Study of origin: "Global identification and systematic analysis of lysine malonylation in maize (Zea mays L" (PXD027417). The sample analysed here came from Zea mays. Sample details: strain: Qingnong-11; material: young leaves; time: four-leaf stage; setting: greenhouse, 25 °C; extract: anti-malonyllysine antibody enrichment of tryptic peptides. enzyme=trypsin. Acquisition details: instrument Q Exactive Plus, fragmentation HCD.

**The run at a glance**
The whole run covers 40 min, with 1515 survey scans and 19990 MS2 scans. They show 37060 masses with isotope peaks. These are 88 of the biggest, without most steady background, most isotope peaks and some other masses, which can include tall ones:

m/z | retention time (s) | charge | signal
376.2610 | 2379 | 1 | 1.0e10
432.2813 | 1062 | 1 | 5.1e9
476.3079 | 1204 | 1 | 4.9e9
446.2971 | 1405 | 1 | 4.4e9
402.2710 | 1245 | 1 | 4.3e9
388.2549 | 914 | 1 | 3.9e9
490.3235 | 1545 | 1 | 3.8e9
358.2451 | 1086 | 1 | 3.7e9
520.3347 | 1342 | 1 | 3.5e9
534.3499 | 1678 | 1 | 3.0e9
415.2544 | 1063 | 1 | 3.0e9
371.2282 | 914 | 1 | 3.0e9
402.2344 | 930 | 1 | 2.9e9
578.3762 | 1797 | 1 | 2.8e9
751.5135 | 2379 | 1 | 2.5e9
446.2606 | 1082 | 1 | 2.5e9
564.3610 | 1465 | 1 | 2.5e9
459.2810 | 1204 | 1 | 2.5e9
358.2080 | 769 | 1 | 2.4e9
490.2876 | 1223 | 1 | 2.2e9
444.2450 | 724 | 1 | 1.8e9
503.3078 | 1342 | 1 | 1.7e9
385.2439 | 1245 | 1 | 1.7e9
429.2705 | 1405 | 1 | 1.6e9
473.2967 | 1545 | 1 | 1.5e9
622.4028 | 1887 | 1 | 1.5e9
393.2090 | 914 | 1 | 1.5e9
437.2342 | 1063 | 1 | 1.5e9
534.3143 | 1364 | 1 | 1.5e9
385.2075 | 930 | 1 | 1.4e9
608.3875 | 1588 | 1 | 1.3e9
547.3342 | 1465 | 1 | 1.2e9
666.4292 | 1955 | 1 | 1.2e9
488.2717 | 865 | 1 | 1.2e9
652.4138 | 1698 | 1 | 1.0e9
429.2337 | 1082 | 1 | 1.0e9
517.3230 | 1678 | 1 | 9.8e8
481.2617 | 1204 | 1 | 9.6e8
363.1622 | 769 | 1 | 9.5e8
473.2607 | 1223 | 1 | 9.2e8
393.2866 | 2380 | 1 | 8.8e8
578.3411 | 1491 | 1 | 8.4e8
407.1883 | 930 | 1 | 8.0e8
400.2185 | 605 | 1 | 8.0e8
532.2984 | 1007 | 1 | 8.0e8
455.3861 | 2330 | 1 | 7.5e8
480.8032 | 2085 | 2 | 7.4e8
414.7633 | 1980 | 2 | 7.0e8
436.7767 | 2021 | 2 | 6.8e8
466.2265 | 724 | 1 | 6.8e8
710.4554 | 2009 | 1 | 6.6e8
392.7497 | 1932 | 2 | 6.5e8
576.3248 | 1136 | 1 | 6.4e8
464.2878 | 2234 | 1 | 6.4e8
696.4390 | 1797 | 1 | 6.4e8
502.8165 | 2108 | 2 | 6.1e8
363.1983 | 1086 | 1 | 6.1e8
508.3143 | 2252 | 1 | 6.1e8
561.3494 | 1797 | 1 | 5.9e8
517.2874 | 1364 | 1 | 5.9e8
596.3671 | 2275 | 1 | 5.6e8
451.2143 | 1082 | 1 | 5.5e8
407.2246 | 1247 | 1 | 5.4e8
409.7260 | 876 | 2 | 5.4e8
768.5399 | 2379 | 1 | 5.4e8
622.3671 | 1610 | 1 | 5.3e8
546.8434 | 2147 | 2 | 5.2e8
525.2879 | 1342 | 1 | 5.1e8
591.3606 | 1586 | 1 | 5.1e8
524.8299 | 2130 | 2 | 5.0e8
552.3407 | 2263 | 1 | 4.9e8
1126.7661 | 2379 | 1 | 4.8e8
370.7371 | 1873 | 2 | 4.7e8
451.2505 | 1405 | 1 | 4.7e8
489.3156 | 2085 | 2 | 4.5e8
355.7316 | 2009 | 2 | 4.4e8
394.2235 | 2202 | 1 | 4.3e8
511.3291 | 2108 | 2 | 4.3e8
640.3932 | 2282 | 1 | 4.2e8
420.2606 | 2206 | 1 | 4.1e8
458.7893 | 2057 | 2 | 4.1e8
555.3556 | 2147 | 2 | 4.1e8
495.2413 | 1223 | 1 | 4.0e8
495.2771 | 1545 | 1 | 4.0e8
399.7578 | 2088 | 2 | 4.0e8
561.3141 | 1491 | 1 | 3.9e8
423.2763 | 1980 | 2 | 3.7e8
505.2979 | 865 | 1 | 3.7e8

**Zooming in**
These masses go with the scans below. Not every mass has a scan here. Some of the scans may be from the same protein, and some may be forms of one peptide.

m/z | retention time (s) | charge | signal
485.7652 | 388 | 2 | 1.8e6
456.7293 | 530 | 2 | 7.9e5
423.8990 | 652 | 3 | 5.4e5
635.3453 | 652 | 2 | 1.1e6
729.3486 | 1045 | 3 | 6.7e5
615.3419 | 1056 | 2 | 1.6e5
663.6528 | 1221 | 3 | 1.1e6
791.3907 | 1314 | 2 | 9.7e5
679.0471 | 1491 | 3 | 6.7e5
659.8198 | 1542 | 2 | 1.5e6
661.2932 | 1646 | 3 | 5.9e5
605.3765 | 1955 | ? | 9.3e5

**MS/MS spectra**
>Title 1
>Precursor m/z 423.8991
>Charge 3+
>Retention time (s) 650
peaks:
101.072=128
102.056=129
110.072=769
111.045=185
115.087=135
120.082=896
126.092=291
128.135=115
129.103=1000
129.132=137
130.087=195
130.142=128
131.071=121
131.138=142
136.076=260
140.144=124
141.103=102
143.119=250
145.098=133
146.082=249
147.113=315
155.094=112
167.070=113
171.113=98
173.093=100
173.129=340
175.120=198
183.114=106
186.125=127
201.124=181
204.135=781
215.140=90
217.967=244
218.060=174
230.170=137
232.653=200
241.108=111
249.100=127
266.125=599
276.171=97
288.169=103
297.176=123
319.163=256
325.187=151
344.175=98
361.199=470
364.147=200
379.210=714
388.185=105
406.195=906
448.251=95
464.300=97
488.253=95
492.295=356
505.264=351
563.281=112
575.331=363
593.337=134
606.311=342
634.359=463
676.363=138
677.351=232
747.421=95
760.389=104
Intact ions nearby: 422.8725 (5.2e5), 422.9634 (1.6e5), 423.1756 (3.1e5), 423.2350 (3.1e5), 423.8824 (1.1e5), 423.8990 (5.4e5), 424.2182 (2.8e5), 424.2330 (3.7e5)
Labelled peaks: imm. Q 101.07, imm. H 110.07, y1-H2O 129.10, y1-NH3 130.09, TA-CO internal 145.10, y1 147.11, TA internal 173.09, TV-CO internal 173.13, TV-H2O internal 183.11, y2-H2O 186.13, TV internal 201.12, y2 204.14, IT internal 215.14, b2-NH3 249.10, b2 266.13, b5-H2O^2 288.17, b5^2 297.18, y3 319.16, b3-H2O 361.20, b3 379.21, y4-H2O 388.19, y4 406.20, a4 464.30, b4 492.30, y5 505.26, b5-H2O 575.33, b5 593.34, y6 606.31, y7 677.35, b7-H2O 747.42, y8-H2O 760.39
Best hit: HQLITATVSDGK
Reliability: 99%
Alternative assignments: n/a
Protein: 23 kDa subunit of oxygen evolving system of photosystem II (PSBP_1, A0A3L6FUK4)

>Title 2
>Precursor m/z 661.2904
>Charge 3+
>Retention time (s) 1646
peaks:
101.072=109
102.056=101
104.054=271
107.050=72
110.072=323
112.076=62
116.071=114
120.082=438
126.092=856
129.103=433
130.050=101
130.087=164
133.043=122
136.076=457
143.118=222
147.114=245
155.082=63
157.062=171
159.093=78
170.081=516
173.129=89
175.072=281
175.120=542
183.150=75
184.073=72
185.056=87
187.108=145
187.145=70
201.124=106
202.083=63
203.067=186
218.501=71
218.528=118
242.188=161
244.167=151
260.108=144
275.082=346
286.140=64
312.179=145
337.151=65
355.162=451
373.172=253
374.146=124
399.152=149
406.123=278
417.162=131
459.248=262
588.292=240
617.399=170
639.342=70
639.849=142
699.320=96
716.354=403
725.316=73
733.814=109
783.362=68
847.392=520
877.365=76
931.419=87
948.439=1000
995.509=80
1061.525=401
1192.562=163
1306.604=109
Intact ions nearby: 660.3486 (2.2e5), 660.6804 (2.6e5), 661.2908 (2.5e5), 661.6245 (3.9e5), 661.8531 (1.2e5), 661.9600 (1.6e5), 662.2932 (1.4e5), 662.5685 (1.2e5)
Labelled peaks: imm. Q 101.07, imm. E 102.06, imm. M 104.05, imm. H 110.07, imm. F 120.08, imm. C(cam) 133.04, a2 175.07, y1 175.12, b2-H2O 185.06, b2 203.07, VC[+57.0215] internal 260.11, C[+57.0215]N internal 275.08, y2 312.18, VC[+57.0215]N internal 374.15, b3-H2O 399.15, C[+57.0215]NM internal 406.12, b3 417.16, y3 459.25, y4 588.29, y5-NH3 699.32, y5 716.35, y11-NH3^2 725.32, y12^2 783.36, y6 847.39, y7-NH3 931.42, y7 948.44, y8 1061.53, y9 1192.56, y10 1306.60
Best hit: DSK[+86.0004]VC[+57.0215]NMLTMQEFHR
Reliability: 99%
Alternative assignments: n/a
Protein: NADPH-protochlorophyllide oxidoreductase (LOC100381341, A0A804PAS4)

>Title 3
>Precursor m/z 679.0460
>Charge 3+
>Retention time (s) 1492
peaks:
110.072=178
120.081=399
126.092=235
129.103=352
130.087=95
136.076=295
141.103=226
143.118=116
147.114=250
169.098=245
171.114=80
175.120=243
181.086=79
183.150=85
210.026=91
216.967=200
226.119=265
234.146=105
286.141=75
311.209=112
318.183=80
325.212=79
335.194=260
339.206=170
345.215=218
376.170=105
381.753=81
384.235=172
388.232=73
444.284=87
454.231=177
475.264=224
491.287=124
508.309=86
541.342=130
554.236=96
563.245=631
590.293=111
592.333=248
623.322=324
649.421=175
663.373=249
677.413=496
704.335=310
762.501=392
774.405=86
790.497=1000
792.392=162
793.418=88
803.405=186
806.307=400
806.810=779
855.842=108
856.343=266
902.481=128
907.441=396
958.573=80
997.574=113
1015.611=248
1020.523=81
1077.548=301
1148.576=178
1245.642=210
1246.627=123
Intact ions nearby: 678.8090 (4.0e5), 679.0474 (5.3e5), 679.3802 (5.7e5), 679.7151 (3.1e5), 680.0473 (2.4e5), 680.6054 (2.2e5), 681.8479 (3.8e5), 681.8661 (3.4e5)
Labelled peaks: y1-H2O 129.10, y1-NH3 130.09, PA-CO internal 141.10, GL-CO internal 143.12, y1 147.11, PA internal 169.10, GL internal 171.11, PAG internal 226.12, y2 234.15, GLD internal 286.14, y3 335.19, b6^2 339.21, b3 384.24, b8^2 444.28, y9^2 454.23, y5 491.29, b10^2 508.31, y6 592.33, y13^2 623.32, a6 649.42, y7 663.37, b6 677.41, a7 762.50, y8-H2O 774.41, b7 790.50, y9 907.44, b9 958.57, b10 1015.61, y10 1020.52, y11 1077.55, y12 1148.58, y13 1245.64, y13 M+1 1246.63
Best hit: LNRPPVLPAGLDEATGVTSK
Reliability: 99%
Alternative assignments: n/a
Protein: Alpha/beta hydrolase fold-3 domain-containing protein (LOC100272907, B4FRL3)

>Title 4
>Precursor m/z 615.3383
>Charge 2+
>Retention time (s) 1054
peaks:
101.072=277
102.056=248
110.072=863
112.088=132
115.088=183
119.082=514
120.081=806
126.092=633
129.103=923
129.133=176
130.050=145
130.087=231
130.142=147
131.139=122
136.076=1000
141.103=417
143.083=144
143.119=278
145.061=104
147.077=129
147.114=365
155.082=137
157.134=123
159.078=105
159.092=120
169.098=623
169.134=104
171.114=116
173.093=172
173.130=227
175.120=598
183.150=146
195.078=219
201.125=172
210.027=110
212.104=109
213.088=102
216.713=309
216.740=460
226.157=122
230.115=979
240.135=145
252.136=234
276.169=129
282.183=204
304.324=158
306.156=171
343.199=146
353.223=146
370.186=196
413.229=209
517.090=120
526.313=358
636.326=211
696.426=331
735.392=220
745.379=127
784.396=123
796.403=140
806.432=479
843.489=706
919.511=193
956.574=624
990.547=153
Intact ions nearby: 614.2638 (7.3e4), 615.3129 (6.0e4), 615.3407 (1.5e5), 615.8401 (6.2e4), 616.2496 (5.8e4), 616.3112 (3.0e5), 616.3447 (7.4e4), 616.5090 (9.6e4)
Labelled peaks: a2 115.09, y1-H2O 129.10, y1-NH3 130.09, b2 143.08, y1 147.11, b3 240.14, y6 636.33, y7 735.39, y8 806.43, y9 919.51, y10 990.55
Best hit: AAPAIAVSDSSLK
Reliability: 90%
Alternative assignments: n/a
Protein: phosphoenolpyruvate carboxykinase (ATP) (ZEAMMB73_Zm00001d028471, A0A1D6JWH6)

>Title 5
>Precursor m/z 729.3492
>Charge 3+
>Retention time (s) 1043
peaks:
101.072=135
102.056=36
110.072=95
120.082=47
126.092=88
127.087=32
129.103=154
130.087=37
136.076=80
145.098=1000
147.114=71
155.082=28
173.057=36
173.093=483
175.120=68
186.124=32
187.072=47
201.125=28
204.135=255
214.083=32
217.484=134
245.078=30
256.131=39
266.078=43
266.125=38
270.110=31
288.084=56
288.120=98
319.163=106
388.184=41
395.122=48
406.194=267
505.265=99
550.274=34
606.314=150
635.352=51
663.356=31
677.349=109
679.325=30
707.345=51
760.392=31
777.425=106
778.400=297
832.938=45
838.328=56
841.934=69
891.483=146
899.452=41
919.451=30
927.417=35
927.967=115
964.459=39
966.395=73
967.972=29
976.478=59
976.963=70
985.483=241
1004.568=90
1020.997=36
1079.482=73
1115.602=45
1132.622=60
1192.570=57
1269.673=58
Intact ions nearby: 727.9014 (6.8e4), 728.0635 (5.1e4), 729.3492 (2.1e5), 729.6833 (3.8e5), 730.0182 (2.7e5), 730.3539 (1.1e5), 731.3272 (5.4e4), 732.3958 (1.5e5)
Against scan 1, this peptide measures about 916.35 Da heavier. The peaks in common include scan 1's y1, y2, y3, y4, y5, y6 and y7.
Labelled peaks: imm. Q 101.07, imm. E 102.06, imm. H 110.07, y1-H2O 129.10, y1-NH3 130.09, a2 145.10, y1 147.11, b2-H2O 155.08, DG internal 173.06, b2 173.09, y2-H2O 186.12, AD internal 187.07, TV internal 201.13, y2 204.14, DE internal 245.08, HQ internal 266.13, b3-H2O 270.11, DGD internal 288.08, b3 288.12, y3 319.16, y4-H2O 388.18, y4 406.19, y5 505.27, y6 606.31, y12^2 635.35, y7 677.35, y8-H2O 760.39, y8 778.40, y9 891.48, y10 1004.57, y11-NH3 1115.60, y11 1132.62
Best hit: TADGDEGGK[+86.0004]HQLITATVSDGK
Reliability: 99%
Alternative assignments: n/a
Protein: 23 kDa subunit of oxygen evolving system of photosystem II (PSBP_1, A0A3L6FUK4)

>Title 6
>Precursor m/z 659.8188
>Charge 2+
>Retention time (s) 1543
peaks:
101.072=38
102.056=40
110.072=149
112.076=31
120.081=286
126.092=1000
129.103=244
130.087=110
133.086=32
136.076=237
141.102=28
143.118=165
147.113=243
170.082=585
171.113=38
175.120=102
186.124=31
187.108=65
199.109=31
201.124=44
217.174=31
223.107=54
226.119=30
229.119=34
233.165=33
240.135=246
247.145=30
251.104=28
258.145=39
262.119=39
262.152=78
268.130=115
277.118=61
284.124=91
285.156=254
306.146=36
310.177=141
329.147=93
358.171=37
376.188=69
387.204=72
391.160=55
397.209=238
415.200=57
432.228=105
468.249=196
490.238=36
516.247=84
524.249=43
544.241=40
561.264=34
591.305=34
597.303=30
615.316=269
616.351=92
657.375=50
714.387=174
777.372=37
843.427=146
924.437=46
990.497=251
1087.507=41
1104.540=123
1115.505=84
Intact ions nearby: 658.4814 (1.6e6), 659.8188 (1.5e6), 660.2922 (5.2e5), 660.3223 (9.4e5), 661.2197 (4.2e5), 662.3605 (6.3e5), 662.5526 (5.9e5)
Labelled peaks: imm. E 102.06, imm. F 120.08, y1-H2O 129.10, y1-NH3 130.09, imm. Y 136.08, y1 147.11, a1 187.11, FAS internal 306.15, y2 310.18, b2 329.15, FEV internal 376.19, NFE internal 391.16, y3 397.21, y4 468.25, NFEV internal 490.24, y5-H2O 597.30, y5 615.32, y6 714.39, y7 843.43, y8 990.50, y9-NH3 1087.51, y9 1104.54
Best hit: K[+86.0004]NFEVFASYK
Reliability: 99%
Alternative assignments: n/a
Protein: phosphoenolpyruvate carboxykinase (ATP) (ZEAMMB73_Zm00001d028471, A0A1D6JWH6)

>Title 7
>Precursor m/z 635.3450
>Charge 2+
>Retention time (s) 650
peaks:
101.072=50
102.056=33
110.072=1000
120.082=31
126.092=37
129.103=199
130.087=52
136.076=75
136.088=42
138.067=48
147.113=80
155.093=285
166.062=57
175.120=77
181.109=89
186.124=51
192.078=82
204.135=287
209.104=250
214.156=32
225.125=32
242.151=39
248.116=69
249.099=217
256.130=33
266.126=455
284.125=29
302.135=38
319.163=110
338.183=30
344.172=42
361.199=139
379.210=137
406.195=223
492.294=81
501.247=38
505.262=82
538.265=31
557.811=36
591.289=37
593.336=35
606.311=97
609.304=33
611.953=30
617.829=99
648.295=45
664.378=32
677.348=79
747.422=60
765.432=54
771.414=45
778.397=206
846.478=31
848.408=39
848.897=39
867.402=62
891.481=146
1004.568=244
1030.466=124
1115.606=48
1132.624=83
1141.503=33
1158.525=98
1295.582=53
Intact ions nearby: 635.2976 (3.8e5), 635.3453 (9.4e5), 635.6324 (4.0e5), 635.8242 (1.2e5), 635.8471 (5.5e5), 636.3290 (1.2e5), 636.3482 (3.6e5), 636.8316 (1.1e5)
Same neutral mass as scan 1, in a different charge state and at about the same time. The peaks in common include scan 1's b4, y1, y2, y3, y4, y5, y6 and y7.
Labelled peaks: imm. Q 101.07, imm. H 110.07, y1-H2O 129.10, y1-NH3 130.09, y1 147.11, y2-H2O 186.12, y2 204.14, QL-CO internal 214.16, QL internal 242.15, b2-H2O 248.12, b2-NH3 249.10, b2 266.13, y3-NH3 302.14, y3 319.16, b3-H2O 361.20, b3 379.21, y4 406.20, b4 492.29, y5 505.26, y11-H2O^2 557.81, y6 606.31, b6 664.38, y7 677.35, b7-H2O 747.42, b7 765.43, y8 778.40, b8-H2O 846.48, y9 891.48, y10 1004.57, y11-NH3 1115.61, y11 1132.62
Best hit: HQLITATVSDGK
Reliability: 99%
Alternative assignments: n/a
Protein: 23 kDa subunit of oxygen evolving system of photosystem II (PSBP_1, A0A3L6FUK4)

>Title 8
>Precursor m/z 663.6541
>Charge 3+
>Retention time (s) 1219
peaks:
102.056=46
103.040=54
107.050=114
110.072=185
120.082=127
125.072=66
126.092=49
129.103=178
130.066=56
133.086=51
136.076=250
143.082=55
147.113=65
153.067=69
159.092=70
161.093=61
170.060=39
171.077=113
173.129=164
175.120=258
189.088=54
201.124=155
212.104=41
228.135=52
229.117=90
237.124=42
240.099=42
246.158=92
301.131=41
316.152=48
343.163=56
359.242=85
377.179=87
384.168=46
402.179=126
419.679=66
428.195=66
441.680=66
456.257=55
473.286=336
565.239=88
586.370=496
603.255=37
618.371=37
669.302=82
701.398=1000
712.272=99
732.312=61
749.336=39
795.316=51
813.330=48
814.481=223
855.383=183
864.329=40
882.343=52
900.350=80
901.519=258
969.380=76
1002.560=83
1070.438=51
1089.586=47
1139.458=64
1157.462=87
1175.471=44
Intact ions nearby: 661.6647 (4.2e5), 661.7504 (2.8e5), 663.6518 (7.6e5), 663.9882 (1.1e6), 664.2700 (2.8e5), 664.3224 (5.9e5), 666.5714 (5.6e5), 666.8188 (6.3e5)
Labelled peaks: imm. H 110.07, imm. Y 136.08, TS-CO internal 161.09, TS-H2O internal 171.08, SI-CO internal 173.13, y1 175.12, TS internal 189.09, SI internal 201.12, LN internal 228.14, ID internal 229.12, a2 237.12, y2 246.16, HY internal 301.13, SID internal 316.15, DLN internal 343.16, y3 359.24, b3-H2O 384.17, b3 402.18, b7-H2O^2 441.68, y4-NH3 456.26, y4 473.29, b4 565.24, y5 586.37, y6 701.40, b5 712.27, b6-CH4SO 749.34, b6-H2O 795.32, b6 813.33, y7 814.48, b7-H2O 882.34, y8 901.52, b8-H2O 969.38, y9 1002.56, b9-H2O 1070.44, y10 1089.59, b10-H2O 1157.46, b10 1175.47
Best hit: YTHYM[+15.9949]TSSTSIDLNLAR
Reliability: 99%
Alternative assignments: n/a
Protein: phosphoenolpyruvate carboxykinase (ATP) (ZEAMMB73_Zm00001d028471, A0A1D6JWH6)

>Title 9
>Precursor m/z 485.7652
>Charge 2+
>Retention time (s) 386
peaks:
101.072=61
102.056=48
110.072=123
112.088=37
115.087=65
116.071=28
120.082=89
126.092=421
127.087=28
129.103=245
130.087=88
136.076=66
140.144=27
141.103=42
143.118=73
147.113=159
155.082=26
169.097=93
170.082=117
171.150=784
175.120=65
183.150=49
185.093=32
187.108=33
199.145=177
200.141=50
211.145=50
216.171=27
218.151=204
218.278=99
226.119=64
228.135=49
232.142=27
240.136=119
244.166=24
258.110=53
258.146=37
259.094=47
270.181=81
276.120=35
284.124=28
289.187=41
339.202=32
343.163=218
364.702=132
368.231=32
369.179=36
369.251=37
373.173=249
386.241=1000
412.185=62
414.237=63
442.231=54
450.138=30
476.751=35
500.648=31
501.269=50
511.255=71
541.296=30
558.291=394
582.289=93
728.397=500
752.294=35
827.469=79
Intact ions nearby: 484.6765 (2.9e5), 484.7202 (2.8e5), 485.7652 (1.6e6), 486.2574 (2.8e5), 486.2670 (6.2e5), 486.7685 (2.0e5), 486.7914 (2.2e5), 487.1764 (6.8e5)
Labelled peaks: y1-H2O 129.10, y1-NH3 130.09, PA-CO internal 141.10, y1 147.11, PA internal 169.10, a2 171.15, b2 199.15, y2-H2O 200.14, y2 218.15, PAA internal 240.14, DPA internal 284.12, y3 289.19, y4-H2O 368.23, y4 386.24, y5 501.27, y6 558.29
Best hit: VVK[+86.0004]GDPAAK
Reliability: 98%
Alternative assignments: n/a
Protein: phosphoenolpyruvate carboxykinase (ATP) (ZEAMMB73_Zm00001d028471, A0A1D6JWH6)

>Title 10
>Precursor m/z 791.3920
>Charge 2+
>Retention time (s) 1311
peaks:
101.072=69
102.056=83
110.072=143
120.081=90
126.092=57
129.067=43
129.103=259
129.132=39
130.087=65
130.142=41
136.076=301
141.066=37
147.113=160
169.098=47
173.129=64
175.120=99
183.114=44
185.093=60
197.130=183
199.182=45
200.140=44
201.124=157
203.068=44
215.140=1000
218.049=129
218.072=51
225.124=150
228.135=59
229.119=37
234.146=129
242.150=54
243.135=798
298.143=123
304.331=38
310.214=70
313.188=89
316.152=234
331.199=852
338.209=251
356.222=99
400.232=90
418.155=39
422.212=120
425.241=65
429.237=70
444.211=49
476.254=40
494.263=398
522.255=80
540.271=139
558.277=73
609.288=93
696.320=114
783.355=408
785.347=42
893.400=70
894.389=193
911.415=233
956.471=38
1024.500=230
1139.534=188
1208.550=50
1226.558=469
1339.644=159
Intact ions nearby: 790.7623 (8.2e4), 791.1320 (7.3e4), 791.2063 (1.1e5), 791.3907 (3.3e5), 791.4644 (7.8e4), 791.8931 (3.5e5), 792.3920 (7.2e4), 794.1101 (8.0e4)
Labelled peaks: imm. Q 101.07, a1 102.06, y1-H2O 129.10, y1-NH3 130.09, imm. Y 136.08, y1 147.11, LS-CO internal 173.13, LS-H2O internal 183.11, PS internal 185.09, LS internal 201.12, SD internal 203.07, a2 215.14, b2-H2O 225.12, DL internal 229.12, y2 234.15, LQ internal 242.15, b2 243.14, LSD-H2O internal 298.14, y3-H2O 313.19, LSD internal 316.15, y3 331.20, b3-H2O 338.21, b3 356.22, QSSD internal 418.16, b4-H2O 425.24, LLSD internal 429.24, SDLQ internal 444.21, y4-H2O 476.25, y4 494.26, b5-H2O 540.27, b5 558.28, y5 609.29, y6 696.32, y7 783.36, y8-H2O 893.40, y8-NH3 894.39, y8 911.42, y9 1024.50, y10 1139.53, y11-H2O 1208.55, y11 1226.56, y12 1339.64
Best hit: ELLSDLQSSDYPSK
Reliability: 99%
Alternative assignments: n/a
Protein: NADPH-protochlorophyllide oxidoreductase (LOC100381341, A0A804PAS4)

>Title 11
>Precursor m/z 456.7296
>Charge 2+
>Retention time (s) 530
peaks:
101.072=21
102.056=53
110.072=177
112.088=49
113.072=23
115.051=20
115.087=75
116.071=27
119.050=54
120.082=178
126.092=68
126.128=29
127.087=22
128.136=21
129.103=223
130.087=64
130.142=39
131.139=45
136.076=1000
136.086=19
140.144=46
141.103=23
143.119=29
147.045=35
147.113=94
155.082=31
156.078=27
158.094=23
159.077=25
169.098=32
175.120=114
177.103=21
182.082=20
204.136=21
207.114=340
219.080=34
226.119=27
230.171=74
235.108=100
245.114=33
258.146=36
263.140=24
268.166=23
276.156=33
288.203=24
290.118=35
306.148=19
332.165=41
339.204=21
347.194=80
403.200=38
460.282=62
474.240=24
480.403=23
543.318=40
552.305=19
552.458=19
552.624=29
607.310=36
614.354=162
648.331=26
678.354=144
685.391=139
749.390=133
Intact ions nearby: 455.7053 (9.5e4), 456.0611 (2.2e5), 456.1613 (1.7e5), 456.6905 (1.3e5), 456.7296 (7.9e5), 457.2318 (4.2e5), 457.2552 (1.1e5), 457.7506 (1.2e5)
Labelled peaks: imm. E 102.06, y1-H2O 129.10, y1-NH3 130.09, imm. Y 136.08, y1 147.11, a2 207.11, AM[+15.9949] internal 219.08, b2 235.11, y2-H2O 258.15, y2 276.16, AAM[+15.9949] internal 290.12, b3 306.15, AM[+15.9949]L internal 332.17, y3 347.19, AAM[+15.9949]L internal 403.20, y4 460.28, y5-CH4SO 543.32, y5 607.31, y6-CH4SO 614.35, y6 678.35, y7-CH4SO 685.39, y7 749.39
Best hit: YAAM[+15.9949]LAEK
Reliability: 99%
Alternative assignments: n/a
Protein: phosphoenolpyruvate carboxykinase (ATP) (ZEAMMB73_Zm00001d028471, A0A1D6JWH6)

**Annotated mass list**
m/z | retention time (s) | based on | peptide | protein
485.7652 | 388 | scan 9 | VVK[+86.0004]GDPAAK | phosphoenolpyruvate carboxykinase (ATP) (A0A1D6JWH6)
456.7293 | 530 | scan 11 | YAAM[+15.9949]LAEK | phosphoenolpyruvate carboxykinase (ATP) (A0A1D6JWH6)
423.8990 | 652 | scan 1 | HQLITATVSDGK | 23 kDa subunit of oxygen evolving system of photosystem II (A0A3L6FUK4)
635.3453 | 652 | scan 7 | HQLITATVSDGK | 23 kDa subunit of oxygen evolving system of photosystem II (A0A3L6FUK4)
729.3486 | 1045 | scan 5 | TADGDEGGK[+86.0004]HQLITATVSDGK | 23 kDa subunit of oxygen evolving system of photosystem II (A0A3L6FUK4)
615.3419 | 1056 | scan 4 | AAPAIAVSDSSLK | phosphoenolpyruvate carboxykinase (ATP) (A0A1D6JWH6)
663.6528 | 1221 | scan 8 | YTHYM[+15.9949]TSSTSIDLNLAR | phosphoenolpyruvate carboxykinase (ATP) (A0A1D6JWH6)
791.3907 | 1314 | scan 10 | ELLSDLQSSDYPSK | NADPH-protochlorophyllide oxidoreductase (A0A804PAS4)
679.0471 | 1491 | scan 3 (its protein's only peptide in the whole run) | LNRPPVLPAGLDEATGVTSK | Alpha/beta hydrolase fold-3 domain-containing protein (B4FRL3) (rests on one peptide)
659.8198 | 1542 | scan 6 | K[+86.0004]NFEVFASYK | phosphoenolpyruvate carboxykinase (ATP) (A0A1D6JWH6)
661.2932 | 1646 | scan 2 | DSK[+86.0004]VC[+57.0215]NMLTMQEFHR | NADPH-protochlorophyllide oxidoreductase (A0A804PAS4)
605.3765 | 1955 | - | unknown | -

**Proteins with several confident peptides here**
- Scans 1, 5 and 7: 2 peptides of 23 kDa subunit of oxygen evolving system of photosystem II (PSBP_1, A0A3L6FUK4). These scans cover residues 207-227 of its 258 residues.
- Scans 2 and 10: 2 peptides of NADPH-protochlorophyllide oxidoreductase (LOC100381341, A0A804PAS4). These scans cover residues 203-216 and 274-288 of its 397 residues.
- Scans 4, 6, 8, 9 and 11: 5 peptides of phosphoenolpyruvate carboxykinase (ATP) (ZEAMMB73_Zm00001d028471, A0A1D6JWH6). These scans cover residues 93-101, 123-135, 302-318, 542-549 and 644-653 of its 671 residues.